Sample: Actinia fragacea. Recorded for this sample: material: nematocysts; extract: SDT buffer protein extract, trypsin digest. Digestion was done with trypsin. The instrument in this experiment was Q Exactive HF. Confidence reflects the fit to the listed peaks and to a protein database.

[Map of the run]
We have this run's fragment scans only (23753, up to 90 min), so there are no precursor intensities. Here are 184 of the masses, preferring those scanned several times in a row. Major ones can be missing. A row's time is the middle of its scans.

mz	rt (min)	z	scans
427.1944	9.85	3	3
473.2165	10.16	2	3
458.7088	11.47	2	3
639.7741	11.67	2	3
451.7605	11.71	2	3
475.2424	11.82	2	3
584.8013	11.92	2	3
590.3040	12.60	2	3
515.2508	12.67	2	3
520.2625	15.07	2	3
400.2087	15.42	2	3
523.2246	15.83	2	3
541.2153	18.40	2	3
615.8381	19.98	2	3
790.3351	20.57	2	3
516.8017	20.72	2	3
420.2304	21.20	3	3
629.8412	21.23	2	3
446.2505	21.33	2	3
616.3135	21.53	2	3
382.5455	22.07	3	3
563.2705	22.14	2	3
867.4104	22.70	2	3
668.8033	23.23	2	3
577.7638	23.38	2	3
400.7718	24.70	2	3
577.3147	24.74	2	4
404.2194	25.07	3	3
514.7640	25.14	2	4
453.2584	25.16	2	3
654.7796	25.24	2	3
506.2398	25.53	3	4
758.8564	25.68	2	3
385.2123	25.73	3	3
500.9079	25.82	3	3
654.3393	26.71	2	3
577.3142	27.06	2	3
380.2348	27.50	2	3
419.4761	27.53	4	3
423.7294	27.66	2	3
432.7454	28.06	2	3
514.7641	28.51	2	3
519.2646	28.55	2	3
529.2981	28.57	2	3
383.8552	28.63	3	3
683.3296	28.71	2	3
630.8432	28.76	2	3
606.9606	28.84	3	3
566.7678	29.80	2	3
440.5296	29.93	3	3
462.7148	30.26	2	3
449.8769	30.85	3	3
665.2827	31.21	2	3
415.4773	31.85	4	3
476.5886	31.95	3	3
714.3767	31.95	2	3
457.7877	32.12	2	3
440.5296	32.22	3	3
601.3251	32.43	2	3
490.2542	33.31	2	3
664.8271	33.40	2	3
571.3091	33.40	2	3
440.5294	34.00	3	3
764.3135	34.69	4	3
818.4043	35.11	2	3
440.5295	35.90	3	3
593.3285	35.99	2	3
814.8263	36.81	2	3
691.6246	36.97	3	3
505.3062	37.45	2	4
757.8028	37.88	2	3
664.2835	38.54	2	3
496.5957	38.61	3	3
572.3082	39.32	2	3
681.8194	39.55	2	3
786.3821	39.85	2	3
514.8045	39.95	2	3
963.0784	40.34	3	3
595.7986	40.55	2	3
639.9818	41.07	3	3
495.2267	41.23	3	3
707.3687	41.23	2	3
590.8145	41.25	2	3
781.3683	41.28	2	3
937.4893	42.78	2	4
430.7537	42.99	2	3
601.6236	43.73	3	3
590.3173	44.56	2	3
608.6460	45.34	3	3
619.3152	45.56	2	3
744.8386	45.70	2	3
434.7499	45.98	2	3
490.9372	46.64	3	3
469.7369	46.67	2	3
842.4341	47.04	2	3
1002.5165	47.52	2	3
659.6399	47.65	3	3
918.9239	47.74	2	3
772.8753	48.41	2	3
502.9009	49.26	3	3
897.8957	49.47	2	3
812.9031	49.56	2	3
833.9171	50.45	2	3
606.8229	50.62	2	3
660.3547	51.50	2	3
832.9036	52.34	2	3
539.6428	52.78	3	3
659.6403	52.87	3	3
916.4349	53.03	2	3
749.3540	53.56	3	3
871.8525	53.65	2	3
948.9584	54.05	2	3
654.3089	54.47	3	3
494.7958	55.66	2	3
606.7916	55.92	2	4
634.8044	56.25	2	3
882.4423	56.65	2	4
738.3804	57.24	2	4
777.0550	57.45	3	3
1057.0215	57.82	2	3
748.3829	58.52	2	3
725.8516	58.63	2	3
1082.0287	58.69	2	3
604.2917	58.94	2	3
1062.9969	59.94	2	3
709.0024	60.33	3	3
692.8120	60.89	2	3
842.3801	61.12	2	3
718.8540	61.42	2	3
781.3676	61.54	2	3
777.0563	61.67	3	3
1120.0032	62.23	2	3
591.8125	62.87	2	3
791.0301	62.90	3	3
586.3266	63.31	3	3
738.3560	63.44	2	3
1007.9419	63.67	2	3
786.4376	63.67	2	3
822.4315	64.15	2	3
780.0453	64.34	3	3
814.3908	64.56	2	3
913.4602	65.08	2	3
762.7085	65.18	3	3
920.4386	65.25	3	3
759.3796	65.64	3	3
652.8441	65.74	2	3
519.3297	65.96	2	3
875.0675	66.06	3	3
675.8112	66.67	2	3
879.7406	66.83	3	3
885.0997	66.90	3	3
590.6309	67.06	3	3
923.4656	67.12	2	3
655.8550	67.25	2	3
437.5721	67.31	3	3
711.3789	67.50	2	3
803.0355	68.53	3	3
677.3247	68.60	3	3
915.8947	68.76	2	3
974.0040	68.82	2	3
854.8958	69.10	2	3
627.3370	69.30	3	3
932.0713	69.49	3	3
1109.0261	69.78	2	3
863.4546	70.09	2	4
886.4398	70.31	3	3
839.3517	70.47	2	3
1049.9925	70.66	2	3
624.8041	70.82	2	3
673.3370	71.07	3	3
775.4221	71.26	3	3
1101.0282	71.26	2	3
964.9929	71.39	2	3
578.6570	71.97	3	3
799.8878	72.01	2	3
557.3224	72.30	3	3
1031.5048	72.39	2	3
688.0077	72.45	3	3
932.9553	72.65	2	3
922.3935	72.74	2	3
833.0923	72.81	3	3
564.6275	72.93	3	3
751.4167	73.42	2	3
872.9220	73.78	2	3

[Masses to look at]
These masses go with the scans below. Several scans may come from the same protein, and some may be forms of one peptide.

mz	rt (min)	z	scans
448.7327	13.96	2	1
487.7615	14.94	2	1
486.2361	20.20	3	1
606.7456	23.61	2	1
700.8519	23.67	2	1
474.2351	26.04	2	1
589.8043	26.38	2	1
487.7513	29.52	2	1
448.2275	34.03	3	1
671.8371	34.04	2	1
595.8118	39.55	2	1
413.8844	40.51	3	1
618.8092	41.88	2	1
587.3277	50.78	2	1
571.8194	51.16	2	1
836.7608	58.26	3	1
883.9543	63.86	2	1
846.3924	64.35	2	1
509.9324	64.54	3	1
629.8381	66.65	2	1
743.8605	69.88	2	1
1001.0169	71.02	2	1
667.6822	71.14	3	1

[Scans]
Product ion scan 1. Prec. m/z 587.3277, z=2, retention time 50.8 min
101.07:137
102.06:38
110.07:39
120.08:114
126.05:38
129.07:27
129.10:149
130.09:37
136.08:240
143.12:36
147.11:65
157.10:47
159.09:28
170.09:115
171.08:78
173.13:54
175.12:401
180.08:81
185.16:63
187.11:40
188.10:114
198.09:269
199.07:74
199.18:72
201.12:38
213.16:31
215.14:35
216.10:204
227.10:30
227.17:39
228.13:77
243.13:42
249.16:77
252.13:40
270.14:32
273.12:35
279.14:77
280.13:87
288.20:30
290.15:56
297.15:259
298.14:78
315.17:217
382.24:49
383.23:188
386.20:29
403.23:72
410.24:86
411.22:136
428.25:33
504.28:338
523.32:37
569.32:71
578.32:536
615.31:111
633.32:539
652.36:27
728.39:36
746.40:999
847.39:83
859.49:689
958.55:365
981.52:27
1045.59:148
Top candidate: QSVILETLDR
Posterior probability: 0.99
Explained peaks:
m/z 101.07: a1
m/z 102.06: imm(E)
m/z 175.12: y1
m/z 185.16: int. VI-28
m/z 187.11: int. SV
m/z 188.10: a2
m/z 198.09: b2-18
m/z 199.07: b2-17
m/z 199.18: int. IL-28
m/z 213.16: int. VI
m/z 215.14: int. TL
m/z 216.10: b2
m/z 227.17: int. IL
m/z 243.13: int. LE
m/z 273.12: y2-17
m/z 290.15: y2
m/z 297.15: b3-18
m/z 298.14: b3-17
m/z 315.17: b3
m/z 386.20: y3-17
m/z 403.23: y3
m/z 410.24: b4-18
m/z 411.22: b4-17
m/z 428.25: b4
m/z 504.28: y4
m/z 523.32: b5-18
m/z 578.32: parent-18^2+
m/z 615.31: y5-18
m/z 633.32: y5
m/z 652.36: b6-18
m/z 728.39: y6-18
m/z 746.40: y6
m/z 859.49: y7
m/z 958.55: y8
m/z 981.52: b9-18
m/z 1045.59: y9

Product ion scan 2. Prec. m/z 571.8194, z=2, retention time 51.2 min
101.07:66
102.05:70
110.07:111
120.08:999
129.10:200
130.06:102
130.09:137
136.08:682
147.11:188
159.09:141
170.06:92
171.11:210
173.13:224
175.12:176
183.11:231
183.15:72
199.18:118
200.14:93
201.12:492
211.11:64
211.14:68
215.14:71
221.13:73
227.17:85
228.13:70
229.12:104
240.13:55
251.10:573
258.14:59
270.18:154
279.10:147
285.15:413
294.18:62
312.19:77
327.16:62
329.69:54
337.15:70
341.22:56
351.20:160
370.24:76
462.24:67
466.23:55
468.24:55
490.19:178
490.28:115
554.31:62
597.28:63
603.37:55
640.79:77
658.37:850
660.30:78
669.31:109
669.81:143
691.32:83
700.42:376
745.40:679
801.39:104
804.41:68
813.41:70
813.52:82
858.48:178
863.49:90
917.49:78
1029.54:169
Top candidate: LGNLSPVTWR
Posterior probability: 0.99
Explained peaks:
m/z 159.09: imm(W)
m/z 171.11: b2
m/z 175.12: y1
m/z 285.15: b3
m/z 329.69: y5^2+
m/z 462.24: y3
m/z 468.24: b5-17
m/z 658.37: y5
m/z 745.40: y6
m/z 858.48: y7
m/z 1029.54: y9

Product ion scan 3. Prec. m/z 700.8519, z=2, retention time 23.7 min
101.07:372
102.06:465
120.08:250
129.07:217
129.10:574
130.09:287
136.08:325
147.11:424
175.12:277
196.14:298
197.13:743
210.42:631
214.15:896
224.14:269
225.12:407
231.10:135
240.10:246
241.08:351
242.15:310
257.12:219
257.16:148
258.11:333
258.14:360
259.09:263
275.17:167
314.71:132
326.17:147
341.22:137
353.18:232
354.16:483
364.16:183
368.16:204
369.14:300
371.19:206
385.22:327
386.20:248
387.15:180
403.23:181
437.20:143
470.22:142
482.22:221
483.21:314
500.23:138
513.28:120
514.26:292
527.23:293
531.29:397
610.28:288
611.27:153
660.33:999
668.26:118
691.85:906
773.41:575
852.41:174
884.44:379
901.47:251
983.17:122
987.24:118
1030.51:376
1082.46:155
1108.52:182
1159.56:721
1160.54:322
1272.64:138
Top candidate: QLEEQIEQQQK
Posterior probability: 0.99
Explained peaks:
m/z 101.07: a1
m/z 102.06: imm(E)
m/z 129.10: y1-18
m/z 130.09: y1-17
m/z 147.11: y1
m/z 214.15: a2
m/z 224.14: b2-18
m/z 225.12: b2-17
m/z 231.10: int. EE-28
m/z 240.10: int. EQ-18
m/z 241.08: int. EE-18
m/z 242.15: b2
m/z 257.12: int. QQ
m/z 257.16: y2-18
m/z 258.11: int. EQ
m/z 258.14: y2-17
m/z 259.09: int. EE
m/z 275.17: y2
m/z 353.18: b3-18
m/z 354.16: b3-17
m/z 369.14: int. EEQ-18
m/z 371.19: b3
m/z 385.22: y3-18
m/z 386.20: y3-17
m/z 387.15: int. EEQ
m/z 403.23: y3
m/z 482.22: b4-18
m/z 483.21: b4-17
m/z 500.23: b4
m/z 513.28: y4-18
m/z 514.26: y4-17
m/z 531.29: y4
m/z 610.28: b5-18
m/z 611.27: b5-17
m/z 660.33: y5
m/z 691.85: parent-18^2+
m/z 773.41: y6
m/z 852.41: b7-18
m/z 884.44: y7-17
m/z 901.47: y7
m/z 1030.51: y8
m/z 1108.52: b9-18
m/z 1159.56: y9
m/z 1272.64: y10

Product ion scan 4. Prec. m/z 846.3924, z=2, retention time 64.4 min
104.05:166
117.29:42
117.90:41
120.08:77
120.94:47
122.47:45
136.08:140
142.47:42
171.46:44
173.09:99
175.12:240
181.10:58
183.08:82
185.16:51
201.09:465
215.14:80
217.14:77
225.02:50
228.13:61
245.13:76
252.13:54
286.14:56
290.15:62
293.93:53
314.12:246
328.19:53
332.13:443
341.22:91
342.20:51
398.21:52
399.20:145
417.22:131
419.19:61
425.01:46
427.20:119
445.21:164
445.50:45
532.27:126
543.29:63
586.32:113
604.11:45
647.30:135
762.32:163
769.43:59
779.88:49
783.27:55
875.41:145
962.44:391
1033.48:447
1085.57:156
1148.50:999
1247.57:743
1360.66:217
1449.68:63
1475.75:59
Top candidate: EAMLVDASLDDIEDR
Posterior probability: 0.99
Explained peaks:
m/z 104.05: imm(M)
m/z 173.09: a2
m/z 175.12: y1
m/z 183.08: b2-18
m/z 201.09: b2
m/z 217.14: int. ML-28
m/z 245.13: int. ML
m/z 286.14: int. VDA
m/z 290.15: y2
m/z 314.12: b3-18
m/z 328.19: int. LVD
m/z 332.13: b3
m/z 417.22: a4
m/z 419.19: y3
m/z 427.20: b4-18
m/z 445.21: b4
m/z 532.27: y4
m/z 647.30: y5
m/z 762.32: y6
m/z 875.41: y7
m/z 962.44: y8
m/z 1033.48: y9
m/z 1148.50: y10
m/z 1247.57: y11
m/z 1360.66: y12

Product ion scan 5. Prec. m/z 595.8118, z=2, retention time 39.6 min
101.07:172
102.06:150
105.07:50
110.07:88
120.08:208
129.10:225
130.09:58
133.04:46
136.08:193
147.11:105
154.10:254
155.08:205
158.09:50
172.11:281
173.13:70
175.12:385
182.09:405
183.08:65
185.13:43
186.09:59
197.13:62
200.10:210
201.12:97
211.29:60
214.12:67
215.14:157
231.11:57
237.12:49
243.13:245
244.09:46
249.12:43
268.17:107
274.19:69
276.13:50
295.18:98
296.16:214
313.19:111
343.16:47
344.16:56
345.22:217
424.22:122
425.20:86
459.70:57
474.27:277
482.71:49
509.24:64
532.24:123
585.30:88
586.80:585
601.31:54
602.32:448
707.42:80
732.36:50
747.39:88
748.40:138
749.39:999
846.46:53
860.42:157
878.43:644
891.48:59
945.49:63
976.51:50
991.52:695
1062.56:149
Top candidate: QALEFQEAVR
Posterior probability: 0.99
Explained peaks:
m/z 101.07: a1
m/z 102.06: imm(E)
m/z 120.08: imm(F)
m/z 158.09: y1-17
m/z 172.11: a2
m/z 175.12: y1
m/z 182.09: b2-18
m/z 183.08: b2-17
m/z 185.13: int. AL
m/z 200.10: b2
m/z 215.14: int. LE-28
m/z 243.13: int. LE
m/z 274.19: y2
m/z 276.13: int. FQ
m/z 295.18: b3-18
m/z 296.16: b3-17
m/z 313.19: b3
m/z 345.22: y3
m/z 424.22: b4-18
m/z 425.20: b4-17
m/z 474.27: y4
m/z 585.30: y5-17
m/z 586.80: parent-18^2+
m/z 602.32: y5
m/z 732.36: y6-17
m/z 749.39: y6
m/z 860.42: y7-18
m/z 878.43: y7
m/z 991.52: y8
m/z 1062.56: y9

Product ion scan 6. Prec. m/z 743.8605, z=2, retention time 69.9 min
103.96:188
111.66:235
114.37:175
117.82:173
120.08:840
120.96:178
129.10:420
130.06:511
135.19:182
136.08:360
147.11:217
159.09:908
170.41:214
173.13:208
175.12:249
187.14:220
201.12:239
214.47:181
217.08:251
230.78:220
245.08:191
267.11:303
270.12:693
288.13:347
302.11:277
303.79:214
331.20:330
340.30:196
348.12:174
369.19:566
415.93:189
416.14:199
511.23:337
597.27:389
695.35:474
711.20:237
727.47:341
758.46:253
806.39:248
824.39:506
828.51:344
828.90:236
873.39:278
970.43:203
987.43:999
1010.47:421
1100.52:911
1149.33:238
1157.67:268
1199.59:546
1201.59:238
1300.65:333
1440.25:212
Top candidate: WTVINEFYC(cam)VR
Posterior probability: 0.99
Explained peaks:
m/z 120.08: imm(F)
m/z 136.08: imm(Y)
m/z 159.09: imm(W)
m/z 173.13: int. TV-28
m/z 175.12: y1
m/z 201.12: int. TV
m/z 270.12: b2-18
m/z 288.13: b2
m/z 369.19: b3-18
m/z 597.27: y4
m/z 873.39: y6
m/z 987.43: y7
m/z 1100.52: y8
m/z 1199.59: y9
m/z 1300.65: y10

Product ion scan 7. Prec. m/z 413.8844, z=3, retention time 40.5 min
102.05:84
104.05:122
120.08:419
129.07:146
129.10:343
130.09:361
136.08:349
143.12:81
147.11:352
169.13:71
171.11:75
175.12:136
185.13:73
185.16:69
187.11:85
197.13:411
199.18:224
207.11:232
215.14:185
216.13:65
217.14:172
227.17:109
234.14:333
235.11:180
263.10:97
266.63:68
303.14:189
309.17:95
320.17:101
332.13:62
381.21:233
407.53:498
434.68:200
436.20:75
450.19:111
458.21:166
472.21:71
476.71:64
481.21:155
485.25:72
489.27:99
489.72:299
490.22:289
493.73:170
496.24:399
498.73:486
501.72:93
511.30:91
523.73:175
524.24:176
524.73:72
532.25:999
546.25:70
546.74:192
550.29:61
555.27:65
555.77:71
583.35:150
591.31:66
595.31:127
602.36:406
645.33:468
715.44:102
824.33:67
Top candidate: YRPDLVDFSK
Posterior probability: 0.99
Explained peaks:
m/z 120.08: imm(F)
m/z 129.10: y1-18
m/z 130.09: y1-17
m/z 136.08: imm(Y)
m/z 147.11: y1
m/z 216.13: y2-18
m/z 234.14: y2
m/z 266.63: b4^2+
m/z 303.14: b2-17
m/z 320.17: b2
m/z 381.21: y3
m/z 496.24: y4
m/z 532.25: b4
m/z 595.31: y5
m/z 645.33: b5

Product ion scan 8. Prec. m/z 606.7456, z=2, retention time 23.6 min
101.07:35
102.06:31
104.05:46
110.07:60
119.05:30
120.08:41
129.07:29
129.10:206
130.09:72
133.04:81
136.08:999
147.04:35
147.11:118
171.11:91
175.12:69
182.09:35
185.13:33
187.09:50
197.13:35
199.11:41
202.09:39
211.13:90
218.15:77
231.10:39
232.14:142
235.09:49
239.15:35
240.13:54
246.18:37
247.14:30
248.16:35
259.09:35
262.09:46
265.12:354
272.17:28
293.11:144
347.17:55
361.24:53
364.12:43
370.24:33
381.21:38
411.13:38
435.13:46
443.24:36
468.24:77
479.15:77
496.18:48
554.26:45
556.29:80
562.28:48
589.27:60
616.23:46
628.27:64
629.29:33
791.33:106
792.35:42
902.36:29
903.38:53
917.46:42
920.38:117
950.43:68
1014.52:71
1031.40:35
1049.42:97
Top candidate: YEEYC(cam)SYAK
Posterior probability: 0.99
Explained peaks:
m/z 102.06: imm(E)
m/z 129.10: y1-18
m/z 130.09: y1-17
m/z 133.04: imm(C(cam))
m/z 136.08: imm(Y)
m/z 147.11: y1
m/z 218.15: y2
m/z 231.10: int. EE-28
m/z 259.09: int. EE
m/z 265.12: a2
m/z 293.11: b2
m/z 381.21: y3
m/z 411.13: int. YC(cam)S
m/z 468.24: y4
m/z 628.27: y5
m/z 791.33: y6
m/z 902.36: y7-18
m/z 920.38: y7
m/z 1031.40: y8-18
m/z 1049.42: y8

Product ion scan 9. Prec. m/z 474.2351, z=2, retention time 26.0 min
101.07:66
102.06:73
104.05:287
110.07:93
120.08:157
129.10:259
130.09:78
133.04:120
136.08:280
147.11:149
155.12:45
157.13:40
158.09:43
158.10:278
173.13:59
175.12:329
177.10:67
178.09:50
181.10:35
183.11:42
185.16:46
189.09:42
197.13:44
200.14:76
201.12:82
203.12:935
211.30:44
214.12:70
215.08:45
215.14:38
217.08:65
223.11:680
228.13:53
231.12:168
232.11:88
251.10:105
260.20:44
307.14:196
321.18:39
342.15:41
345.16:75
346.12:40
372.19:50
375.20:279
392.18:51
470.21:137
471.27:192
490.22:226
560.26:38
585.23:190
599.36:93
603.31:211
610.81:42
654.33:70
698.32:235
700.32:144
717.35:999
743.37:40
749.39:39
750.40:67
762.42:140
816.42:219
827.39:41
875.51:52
Top candidate: MVNLDAER
Posterior probability: 0.99
Explained peaks:
m/z 102.06: imm(E)
m/z 104.05: imm(M)
m/z 158.09: y1-17
m/z 175.12: y1
m/z 200.14: int. NL-28
m/z 203.12: a2
m/z 214.12: int. VN
m/z 228.13: int. NL
m/z 231.12: b2
m/z 345.16: b3
m/z 375.20: y3
m/z 490.22: y4
m/z 603.31: y5
m/z 700.32: y6-17
m/z 717.35: y6
m/z 816.42: y7

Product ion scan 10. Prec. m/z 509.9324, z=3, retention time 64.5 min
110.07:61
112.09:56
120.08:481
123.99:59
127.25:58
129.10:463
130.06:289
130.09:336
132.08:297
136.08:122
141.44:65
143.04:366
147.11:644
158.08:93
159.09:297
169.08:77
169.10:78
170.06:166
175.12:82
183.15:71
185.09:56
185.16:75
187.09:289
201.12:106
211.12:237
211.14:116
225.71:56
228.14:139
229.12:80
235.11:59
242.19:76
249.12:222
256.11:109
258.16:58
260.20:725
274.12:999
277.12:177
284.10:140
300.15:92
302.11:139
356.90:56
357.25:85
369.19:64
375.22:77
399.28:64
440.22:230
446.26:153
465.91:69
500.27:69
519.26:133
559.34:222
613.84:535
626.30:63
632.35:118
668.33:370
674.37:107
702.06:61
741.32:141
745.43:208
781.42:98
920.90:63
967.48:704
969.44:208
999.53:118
Top candidate: DWARPDLDLADLK
Posterior probability: 0.99
Explained peaks:
m/z 112.09: imm(R-17)
m/z 129.10: y1-18
m/z 130.09: y1-17
m/z 147.11: y1
m/z 159.09: imm(W)
m/z 201.12: int. DL-28
m/z 228.14: int. AR
m/z 229.12: int. DL
m/z 242.19: y2-18
m/z 260.20: y2
m/z 274.12: a2
m/z 284.10: b2-18
m/z 300.15: int. DLA
m/z 302.11: b2
m/z 369.19: int. RPD
m/z 375.22: y3
m/z 440.22: int. ARPD
m/z 446.26: y4
m/z 500.27: y9^2+
m/z 559.34: y5
m/z 613.84: y11^2+
m/z 626.30: b5
m/z 674.37: y6
m/z 741.32: b6
m/z 969.44: b8
m/z 999.53: y9

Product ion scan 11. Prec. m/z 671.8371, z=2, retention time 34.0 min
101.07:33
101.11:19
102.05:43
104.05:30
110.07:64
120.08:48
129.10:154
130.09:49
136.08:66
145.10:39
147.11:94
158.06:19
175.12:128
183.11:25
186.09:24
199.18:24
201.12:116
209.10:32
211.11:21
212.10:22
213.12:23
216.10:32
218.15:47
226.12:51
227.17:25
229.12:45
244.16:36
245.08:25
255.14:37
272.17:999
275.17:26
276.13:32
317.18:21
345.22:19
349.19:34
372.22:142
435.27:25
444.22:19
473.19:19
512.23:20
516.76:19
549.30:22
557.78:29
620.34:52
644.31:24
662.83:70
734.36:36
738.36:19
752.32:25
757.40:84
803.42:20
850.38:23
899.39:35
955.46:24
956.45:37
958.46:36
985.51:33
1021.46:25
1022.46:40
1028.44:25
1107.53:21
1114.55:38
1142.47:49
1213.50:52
Top candidate: EVEDLHASLMAK
Posterior probability: 0.99
Explained peaks:
m/z 101.11: imm(K)
m/z 102.05: a1
m/z 104.05: imm(M)
m/z 110.07: imm(H)
m/z 129.10: y1-18
m/z 130.09: y1-17
m/z 147.11: y1
m/z 201.12: a2
m/z 211.11: b2-18
m/z 218.15: y2
m/z 229.12: b2
m/z 349.19: y3
m/z 473.19: b4
m/z 549.30: y5
m/z 557.78: y10^2+
m/z 620.34: y6
m/z 662.83: parent-18^2+
m/z 757.40: y7
m/z 985.51: y9
m/z 1114.55: y10

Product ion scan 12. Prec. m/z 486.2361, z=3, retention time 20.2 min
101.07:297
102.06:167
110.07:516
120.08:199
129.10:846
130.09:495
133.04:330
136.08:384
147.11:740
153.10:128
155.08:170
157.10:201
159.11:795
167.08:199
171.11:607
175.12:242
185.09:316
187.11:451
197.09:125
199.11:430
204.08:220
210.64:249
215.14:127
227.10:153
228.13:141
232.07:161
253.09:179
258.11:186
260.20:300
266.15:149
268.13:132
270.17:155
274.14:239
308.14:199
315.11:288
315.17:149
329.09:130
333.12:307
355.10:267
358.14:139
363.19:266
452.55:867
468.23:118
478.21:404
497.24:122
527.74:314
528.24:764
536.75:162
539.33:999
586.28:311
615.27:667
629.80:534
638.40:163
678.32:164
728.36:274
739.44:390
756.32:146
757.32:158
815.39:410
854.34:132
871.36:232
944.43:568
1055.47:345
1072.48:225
Top candidate: TPSVQESLHDSEK
Posterior probability: 0.99
Explained peaks:
m/z 101.07: imm(Q)
m/z 102.06: imm(E)
m/z 110.07: imm(H)
m/z 129.10: y1-18
m/z 130.09: y1-17
m/z 147.11: y1
m/z 157.10: int. PS-28
m/z 159.11: int. SV-28
m/z 167.08: int. PS-18
m/z 171.11: a2
m/z 185.09: int. PS
m/z 187.11: int. SV
m/z 199.11: b2
m/z 228.13: int. VQ
m/z 253.09: int. HD
m/z 258.11: int. QE
m/z 268.13: b3-18
m/z 308.14: y5^2+
m/z 315.17: int. SVQ
m/z 363.19: y3
m/z 452.55: y12^3+
m/z 478.21: y4
m/z 527.74: y9-18^2+
m/z 528.24: y9-17^2+
m/z 536.75: y9^2+
m/z 586.28: y10^2+
m/z 615.27: y5
m/z 629.80: y11^2+
m/z 678.32: y12^2+
m/z 728.36: y6
m/z 815.39: y7
m/z 944.43: y8
m/z 1055.47: y9-17
m/z 1072.48: y9

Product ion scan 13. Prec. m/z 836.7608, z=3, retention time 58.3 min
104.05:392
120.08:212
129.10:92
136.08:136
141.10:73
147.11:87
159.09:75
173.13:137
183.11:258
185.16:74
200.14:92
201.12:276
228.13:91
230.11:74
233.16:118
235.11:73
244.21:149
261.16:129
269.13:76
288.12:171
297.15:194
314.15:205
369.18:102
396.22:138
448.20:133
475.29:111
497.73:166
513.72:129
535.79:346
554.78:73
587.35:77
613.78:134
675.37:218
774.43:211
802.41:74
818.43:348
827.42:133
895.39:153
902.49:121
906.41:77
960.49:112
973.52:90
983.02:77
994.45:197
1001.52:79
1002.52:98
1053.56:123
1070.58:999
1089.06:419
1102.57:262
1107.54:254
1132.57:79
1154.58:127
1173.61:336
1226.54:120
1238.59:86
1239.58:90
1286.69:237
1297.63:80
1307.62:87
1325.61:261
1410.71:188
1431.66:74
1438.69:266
Top candidate: VTMPDGRPENEVIPAQVAETLNK
Posterior probability: 0.99
Explained peaks:
m/z 104.05: imm(M)
m/z 129.10: y1-18
m/z 147.11: y1
m/z 173.13: a2
m/z 183.11: b2-18
m/z 200.14: int. QV-28
m/z 201.12: b2
m/z 228.13: int. QV
m/z 261.16: y2
m/z 297.15: int. PAQ
m/z 314.15: b3-18
m/z 396.22: int. PAQV
m/z 475.29: y4
m/z 535.79: y10^2+
m/z 613.78: b11^2+
m/z 675.37: y6
m/z 774.43: y7
m/z 902.49: y8
m/z 973.52: y9
m/z 983.02: y18^2+
m/z 1053.56: y10-17
m/z 1070.58: y10
m/z 1089.06: y20^2+
m/z 1154.58: y21^2+
m/z 1226.54: b11
m/z 1325.61: b12
m/z 1410.71: a13
m/z 1438.69: b13

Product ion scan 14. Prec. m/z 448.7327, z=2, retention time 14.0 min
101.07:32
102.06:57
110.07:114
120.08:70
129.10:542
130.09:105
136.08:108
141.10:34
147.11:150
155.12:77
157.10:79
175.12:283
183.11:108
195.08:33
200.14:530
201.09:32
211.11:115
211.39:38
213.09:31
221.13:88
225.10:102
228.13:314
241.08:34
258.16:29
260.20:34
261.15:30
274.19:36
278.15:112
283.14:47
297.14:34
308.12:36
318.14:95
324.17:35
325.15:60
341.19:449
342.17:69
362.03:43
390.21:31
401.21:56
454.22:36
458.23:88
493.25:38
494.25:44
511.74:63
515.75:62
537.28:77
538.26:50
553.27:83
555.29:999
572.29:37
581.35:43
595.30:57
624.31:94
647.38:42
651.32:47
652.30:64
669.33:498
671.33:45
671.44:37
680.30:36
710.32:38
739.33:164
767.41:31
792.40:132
Top candidate: NLNPGPER
Posterior probability: 0.99
Explained peaks:
m/z 102.06: imm(E)
m/z 175.12: y1
m/z 200.14: a2
m/z 211.11: b2-17
m/z 228.13: b2
m/z 278.15: y5^2+
m/z 324.17: b3-18
m/z 325.15: b3-17
m/z 342.17: b3
m/z 401.21: y3
m/z 458.23: y4
m/z 537.28: y5-18
m/z 538.26: y5-17
m/z 555.29: y5
m/z 651.32: y6-18
m/z 652.30: y6-17
m/z 669.33: y6

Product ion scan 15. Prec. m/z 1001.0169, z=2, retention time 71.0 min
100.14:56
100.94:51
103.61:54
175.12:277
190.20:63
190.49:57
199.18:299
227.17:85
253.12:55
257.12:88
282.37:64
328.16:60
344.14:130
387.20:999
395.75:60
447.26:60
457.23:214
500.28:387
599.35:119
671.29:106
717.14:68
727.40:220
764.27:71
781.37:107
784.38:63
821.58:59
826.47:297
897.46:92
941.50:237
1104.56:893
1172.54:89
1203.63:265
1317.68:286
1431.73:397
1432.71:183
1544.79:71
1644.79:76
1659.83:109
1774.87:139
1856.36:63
Top candidate: LIDDLNNVYDVQVIPDR
Posterior probability: 0.99
Explained peaks:
m/z 175.12: y1
m/z 199.18: a2
m/z 227.17: b2
m/z 328.16: int. NNV
m/z 344.14: int. IDD
m/z 387.20: y3
m/z 457.23: b4
m/z 500.28: y4
m/z 599.35: y5
m/z 727.40: y6
m/z 781.37: b7-17
m/z 826.47: y7
m/z 897.46: b8
m/z 941.50: y8
m/z 1104.56: y9
m/z 1203.63: y10
m/z 1317.68: y11
m/z 1431.73: y12
m/z 1544.79: y13
m/z 1659.83: y14
m/z 1774.87: y15

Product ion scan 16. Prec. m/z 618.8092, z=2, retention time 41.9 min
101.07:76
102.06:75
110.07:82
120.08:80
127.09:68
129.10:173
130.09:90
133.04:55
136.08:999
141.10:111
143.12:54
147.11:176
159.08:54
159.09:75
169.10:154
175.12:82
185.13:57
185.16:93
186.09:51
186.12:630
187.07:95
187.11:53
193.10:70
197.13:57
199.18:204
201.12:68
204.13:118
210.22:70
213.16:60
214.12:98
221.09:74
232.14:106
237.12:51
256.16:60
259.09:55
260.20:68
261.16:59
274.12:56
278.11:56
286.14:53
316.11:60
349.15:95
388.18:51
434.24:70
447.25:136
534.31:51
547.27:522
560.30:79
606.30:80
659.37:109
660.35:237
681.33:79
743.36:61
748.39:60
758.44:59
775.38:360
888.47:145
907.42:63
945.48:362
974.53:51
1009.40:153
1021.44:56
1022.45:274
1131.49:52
Top candidate: AGYGLDLPSSEK
Posterior probability: 0.99
Explained peaks:
m/z 101.07: a2
m/z 102.06: imm(E)
m/z 129.10: y1-18
m/z 130.09: y1-17
m/z 136.08: imm(Y)
m/z 147.11: y1
m/z 274.12: b3-18
m/z 278.11: int. GYG
m/z 286.14: int. GLD
m/z 349.15: b4
m/z 547.27: y5
m/z 660.35: y6
m/z 775.38: y7
m/z 888.47: y8
m/z 945.48: y9

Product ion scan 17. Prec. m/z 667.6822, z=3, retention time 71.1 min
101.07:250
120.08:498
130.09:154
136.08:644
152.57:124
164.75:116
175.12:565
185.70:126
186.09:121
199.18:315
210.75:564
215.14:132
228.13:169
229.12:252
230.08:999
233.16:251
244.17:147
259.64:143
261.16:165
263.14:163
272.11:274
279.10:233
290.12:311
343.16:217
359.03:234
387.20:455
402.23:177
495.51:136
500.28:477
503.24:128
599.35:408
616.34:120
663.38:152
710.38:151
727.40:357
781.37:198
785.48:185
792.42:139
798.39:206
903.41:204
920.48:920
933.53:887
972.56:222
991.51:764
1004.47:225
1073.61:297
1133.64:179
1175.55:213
Same neutral mass as scan 15, in a different charge state and at about the same time. The peaks in common include scan 15's y1, y3, y4, y5 and y6.
Top candidate: LIDDLNNVYDVQVIPDR
Posterior probability: 0.90
Explained peaks:
m/z 101.07: imm(Q)
m/z 136.08: imm(Y)
m/z 175.12: y1
m/z 199.18: a2
m/z 343.16: int. DLN
m/z 387.20: y3
m/z 500.28: y4
m/z 599.35: y5
m/z 710.38: y6-17
m/z 727.40: y6
m/z 781.37: b7-17
m/z 798.39: b7
m/z 1175.55: b10

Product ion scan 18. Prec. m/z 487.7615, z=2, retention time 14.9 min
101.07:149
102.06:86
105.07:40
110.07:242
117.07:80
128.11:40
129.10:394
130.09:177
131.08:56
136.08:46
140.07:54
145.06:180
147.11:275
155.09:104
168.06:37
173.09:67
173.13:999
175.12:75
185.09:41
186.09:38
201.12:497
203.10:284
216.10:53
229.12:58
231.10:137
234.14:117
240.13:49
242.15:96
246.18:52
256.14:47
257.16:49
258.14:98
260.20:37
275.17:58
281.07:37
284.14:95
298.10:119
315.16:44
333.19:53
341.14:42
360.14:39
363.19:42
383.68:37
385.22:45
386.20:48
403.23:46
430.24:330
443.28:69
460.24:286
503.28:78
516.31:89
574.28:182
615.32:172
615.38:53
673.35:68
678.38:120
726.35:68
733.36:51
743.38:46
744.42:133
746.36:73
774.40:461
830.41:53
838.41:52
Top candidate: TEEVLQQK
Posterior probability: 0.99
Explained peaks:
m/z 101.07: imm(Q)
m/z 102.06: imm(E)
m/z 129.10: y1-18
m/z 130.09: y1-17
m/z 147.11: y1
m/z 203.10: a2
m/z 231.10: b2
m/z 257.16: y2-18
m/z 258.14: y2-17
m/z 275.17: y2
m/z 360.14: b3
m/z 385.22: y3-18
m/z 386.20: y3-17
m/z 403.23: y3
m/z 516.31: y4
m/z 615.38: y5
m/z 744.42: y6

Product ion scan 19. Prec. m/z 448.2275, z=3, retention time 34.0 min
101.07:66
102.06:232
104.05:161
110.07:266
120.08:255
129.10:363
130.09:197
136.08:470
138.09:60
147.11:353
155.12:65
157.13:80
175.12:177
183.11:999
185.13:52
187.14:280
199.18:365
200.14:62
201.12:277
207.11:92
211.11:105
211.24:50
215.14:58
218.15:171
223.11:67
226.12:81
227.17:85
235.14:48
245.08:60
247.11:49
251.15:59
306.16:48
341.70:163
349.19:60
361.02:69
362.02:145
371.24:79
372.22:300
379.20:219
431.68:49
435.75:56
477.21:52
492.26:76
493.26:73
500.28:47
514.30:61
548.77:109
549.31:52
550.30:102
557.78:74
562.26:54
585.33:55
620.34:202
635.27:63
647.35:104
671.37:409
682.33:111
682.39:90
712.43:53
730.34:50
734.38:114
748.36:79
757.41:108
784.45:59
Same neutral mass as scan 11, at another charge and at about the same time. Recurring here: that scan's y1, y2, y3, y5, y6, y7 and y10^2+.
Top candidate: EVEDLHASLMAK
Posterior probability: 0.99
Explained peaks:
m/z 102.06: a1
m/z 104.05: imm(M)
m/z 110.07: imm(H)
m/z 129.10: y1-18
m/z 130.09: y1-17
m/z 147.11: y1
m/z 200.14: y2-18
m/z 201.12: a2
m/z 211.11: b2-18
m/z 218.15: y2
m/z 349.19: y3
m/z 379.20: y7^2+
m/z 435.75: y8^2+
m/z 493.26: y9^2+
m/z 548.77: y10-18^2+
m/z 549.31: y5
m/z 557.78: y10^2+
m/z 620.34: y6
m/z 757.41: y7

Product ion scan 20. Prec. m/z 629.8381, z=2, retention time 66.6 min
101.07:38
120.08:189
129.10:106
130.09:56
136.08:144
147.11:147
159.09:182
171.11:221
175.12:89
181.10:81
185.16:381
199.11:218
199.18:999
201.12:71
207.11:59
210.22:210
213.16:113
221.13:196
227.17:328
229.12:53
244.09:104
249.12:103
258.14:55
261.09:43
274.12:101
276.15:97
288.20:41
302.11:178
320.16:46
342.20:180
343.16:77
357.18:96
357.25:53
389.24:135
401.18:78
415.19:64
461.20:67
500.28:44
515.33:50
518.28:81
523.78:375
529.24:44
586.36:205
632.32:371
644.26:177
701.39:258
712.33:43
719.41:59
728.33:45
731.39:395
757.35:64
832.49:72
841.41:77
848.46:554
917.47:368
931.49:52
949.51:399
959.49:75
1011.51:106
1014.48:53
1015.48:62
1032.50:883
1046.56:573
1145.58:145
Top candidate: LLDWVNEIEK
Posterior probability: 0.99
Explained peaks:
m/z 129.10: y1-18
m/z 130.09: y1-17
m/z 147.11: y1
m/z 159.09: imm(W)
m/z 199.18: a2
m/z 201.12: int. LD-28
m/z 227.17: b2
m/z 229.12: int. LD
m/z 244.09: int. NE
m/z 258.14: y2-18
m/z 274.12: int. DW-28
m/z 276.15: y2
m/z 302.11: int. DW
m/z 342.20: b3
m/z 343.16: int. VNE
m/z 357.18: int. NEI
m/z 389.24: y3
m/z 401.18: int. DWV
m/z 415.19: int. LDW
m/z 518.28: y4
m/z 529.24: int. WVNE
m/z 632.32: y5
m/z 731.39: y6
m/z 917.47: y7
m/z 1014.48: y8-18
m/z 1015.48: y8-18 iso1
m/z 1032.50: y8
m/z 1145.58: y9
Further peaks fit a co-eluting peptide: VIPTFDALNLR, 2+, precursor 629.86. Ions: y1 175.12, b2 213.16, y2 288.20, y4 515.33, y5 586.36, y6 701.39, y7 848.46, y8 949.51, y9 1046.56

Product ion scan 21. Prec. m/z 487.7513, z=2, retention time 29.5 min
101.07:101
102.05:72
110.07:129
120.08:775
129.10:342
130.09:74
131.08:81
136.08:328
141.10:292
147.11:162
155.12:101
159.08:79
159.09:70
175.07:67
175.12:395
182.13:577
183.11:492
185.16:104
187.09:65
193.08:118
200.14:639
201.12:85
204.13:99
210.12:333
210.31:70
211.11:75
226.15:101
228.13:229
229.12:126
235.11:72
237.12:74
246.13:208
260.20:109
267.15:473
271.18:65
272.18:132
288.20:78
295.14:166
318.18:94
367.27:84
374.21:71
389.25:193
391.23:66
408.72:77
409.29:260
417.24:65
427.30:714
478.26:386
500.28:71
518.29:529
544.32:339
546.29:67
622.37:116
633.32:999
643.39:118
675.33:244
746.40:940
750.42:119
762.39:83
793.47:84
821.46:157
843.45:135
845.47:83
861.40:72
Top candidate: LWEEVNGK
Posterior probability: 0.90
Explained peaks:
m/z 102.05: imm(E)
m/z 129.10: y1-18
m/z 130.09: y1-17
m/z 147.11: y1
m/z 159.09: imm(W)
m/z 204.13: y2
m/z 272.18: a2
m/z 318.18: y3
m/z 417.24: y4
m/z 546.29: y5
m/z 675.33: y6
m/z 861.40: y7
Further peaks fit a co-eluting peptide: QVIDETLR, 2+, precursor 487.27. Ions: y1 175.12, b2 228.13, y2 288.20, y3 389.25, y4 518.29, y5 633.32, y6 746.40, y7 845.47

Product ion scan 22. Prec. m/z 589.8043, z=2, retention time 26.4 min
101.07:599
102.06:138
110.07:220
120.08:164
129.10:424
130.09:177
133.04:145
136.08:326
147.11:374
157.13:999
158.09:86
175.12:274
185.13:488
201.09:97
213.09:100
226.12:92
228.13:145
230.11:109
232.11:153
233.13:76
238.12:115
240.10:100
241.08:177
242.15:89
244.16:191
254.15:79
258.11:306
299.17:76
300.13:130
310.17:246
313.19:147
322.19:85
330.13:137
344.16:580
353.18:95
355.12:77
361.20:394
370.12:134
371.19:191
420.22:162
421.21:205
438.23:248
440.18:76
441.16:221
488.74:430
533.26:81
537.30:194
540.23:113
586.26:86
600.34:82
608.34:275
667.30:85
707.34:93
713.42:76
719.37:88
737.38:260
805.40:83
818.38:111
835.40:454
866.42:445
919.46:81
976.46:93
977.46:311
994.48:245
Top candidate: ALQEEAVQYK
Posterior probability: 0.99
Explained peaks:
m/z 101.07: imm(Q)
m/z 102.06: imm(E)
m/z 129.10: y1-18
m/z 130.09: y1-17
m/z 136.08: imm(Y)
m/z 147.11: y1
m/z 157.13: a2
m/z 185.13: b2
m/z 201.09: int. EA
m/z 228.13: int. VQ
m/z 230.11: int. QE-28
m/z 240.10: int. QE-18
m/z 242.15: int. LQ
m/z 258.11: int. QE
m/z 299.17: int. AVQ
m/z 310.17: y2
m/z 313.19: b3
m/z 330.13: int. EEA
m/z 353.18: int. LQE-18
m/z 371.19: int. LQE
m/z 420.22: y3-18
m/z 421.21: y3-17
m/z 438.23: y3
m/z 488.74: y8-18^2+
m/z 537.30: y4
m/z 608.34: y5
m/z 719.37: y6-18
m/z 737.38: y6
m/z 866.42: y7
m/z 976.46: y8-18
m/z 977.46: y8-17
m/z 994.48: y8

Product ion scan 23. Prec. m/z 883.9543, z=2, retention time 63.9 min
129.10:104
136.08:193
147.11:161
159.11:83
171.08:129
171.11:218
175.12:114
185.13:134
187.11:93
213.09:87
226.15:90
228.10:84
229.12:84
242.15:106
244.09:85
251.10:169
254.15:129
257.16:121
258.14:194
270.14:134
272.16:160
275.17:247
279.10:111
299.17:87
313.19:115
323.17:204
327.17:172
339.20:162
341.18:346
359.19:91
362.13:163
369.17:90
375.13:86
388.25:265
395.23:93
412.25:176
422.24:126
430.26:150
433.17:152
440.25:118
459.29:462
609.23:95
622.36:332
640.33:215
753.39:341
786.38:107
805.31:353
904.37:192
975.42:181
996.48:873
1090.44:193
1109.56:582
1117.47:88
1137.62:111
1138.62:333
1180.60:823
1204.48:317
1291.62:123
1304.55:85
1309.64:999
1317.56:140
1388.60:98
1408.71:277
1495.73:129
Top candidate: LGTSVEALNEMYALQK
Posterior probability: 0.99
Explained peaks:
m/z 129.10: y1-18
m/z 136.08: imm(Y)
m/z 147.11: y1
m/z 159.11: int. SV-28
m/z 171.11: b2
m/z 185.13: int. AL
m/z 187.11: int. SV
m/z 229.12: int. VE
m/z 242.15: int. LQ
m/z 244.09: int. NE
m/z 254.15: b3-18
m/z 257.16: y2-18
m/z 258.14: y2-17
m/z 272.16: b3
m/z 275.17: y2
m/z 299.17: int. ALN
m/z 313.19: int. ALQ
m/z 341.18: b4-18
m/z 359.19: b4
m/z 375.13: int. NEM
m/z 388.25: y3
m/z 440.25: b5-18
m/z 459.29: y4
m/z 622.36: y5
m/z 640.33: b7-18
m/z 753.39: y6
m/z 996.48: y8
m/z 1109.56: y9
m/z 1180.60: y10
m/z 1291.62: y11-18
m/z 1309.64: y11
m/z 1408.71: y12
m/z 1495.73: y13

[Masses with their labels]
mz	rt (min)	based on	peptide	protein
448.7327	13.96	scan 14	NLNPGPER	Nesprin-1-like (A0A6P8J3K3)
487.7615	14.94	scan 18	TEEVLQQK	Nesprin-1-like (A0A6P8J3K3)
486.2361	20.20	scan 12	TPSVQESLHDSEK	Nesprin-1-like (A0A6P8J3K3)
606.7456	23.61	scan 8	YEEYC(cam)SYAK	Nesprin-1-like (A0A6P8J3K3)
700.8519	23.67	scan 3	QLEEQIEQQQK	Nesprin-1-like (A0A6P8J3K3)
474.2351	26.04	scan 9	MVNLDAER	Nesprin-1-like (A0A6P8J3K3)
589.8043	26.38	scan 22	ALQEEAVQYK	Nesprin-1-like (A0A6P8J3K3)
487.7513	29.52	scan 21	LWEEVNGK	Nesprin-1-like (A0A6P8J3K3)
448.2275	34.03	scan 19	EVEDLHASLMAK	Nesprin-1-like (A0A6P8J3K3)
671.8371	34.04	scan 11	EVEDLHASLMAK	Nesprin-1-like (A0A6P8J3K3)
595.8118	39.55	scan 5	QALEFQEAVR	Nesprin-1-like (A0A6P8J3K3)
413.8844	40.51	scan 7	YRPDLVDFSK	Nesprin-1-like (A0A6P8J3K3)
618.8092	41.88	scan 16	AGYGLDLPSSEK	Nesprin-1-like (A0A6P8J3K3)
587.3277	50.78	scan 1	QSVILETLDR	Nesprin-1-like (A0A6P8J3K3)
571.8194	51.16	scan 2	LGNLSPVTWR	Nesprin-1-like (A0A6P8J3K3)
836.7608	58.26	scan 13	VTMPDGRPENEVIPAQVAETLNK	Nesprin-1-like (A0A6P8J3K3)
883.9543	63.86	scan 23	LGTSVEALNEMYALQK	Nesprin-1-like (A0A6P8J3K3)
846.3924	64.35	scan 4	EAMLVDASLDDIEDR	Nesprin-1-like (A0A6P8J3K3)
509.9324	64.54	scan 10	DWARPDLDLADLK	Nesprin-1-like (A0A6P8J3K3)
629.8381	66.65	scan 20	LLDWVNEIEK	Nesprin-1-like (A0A6P8J3K3)
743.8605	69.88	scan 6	WTVINEFYC(cam)VR	Nesprin-1-like (A0A6P8J3K3)
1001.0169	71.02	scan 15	LIDDLNNVYDVQVIPDR	Nesprin-1-like (A0A6P8J3K3)
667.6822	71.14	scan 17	LIDDLNNVYDVQVIPDR	Nesprin-1-like (A0A6P8J3K3)

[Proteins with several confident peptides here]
- Scans 1, 2, 3, 4, 5, 6, 7, 8, 9, 10, 11, 12, 13, 14, 15, 16, 17, 18, 19, 20, 21, 22 and 23: 21 peptides of Nesprin-1-like (LOC116308019, A0A6P8J3K3, Actinia tenebrosa). These scans cover residues 198-207, 264-276, 280-288, 405-419, 648-659, 744-756, 842-858, 1448-1457, 1471-1481, 1843-1858, 1872-1879, 1958-1967, 2036-2045, 3848-3857, 4042-4051, 4116-4138, 5172-5179, 5306-5317, 5445-5452, 5584-5591 and 6019-6029 of its 13081 residues.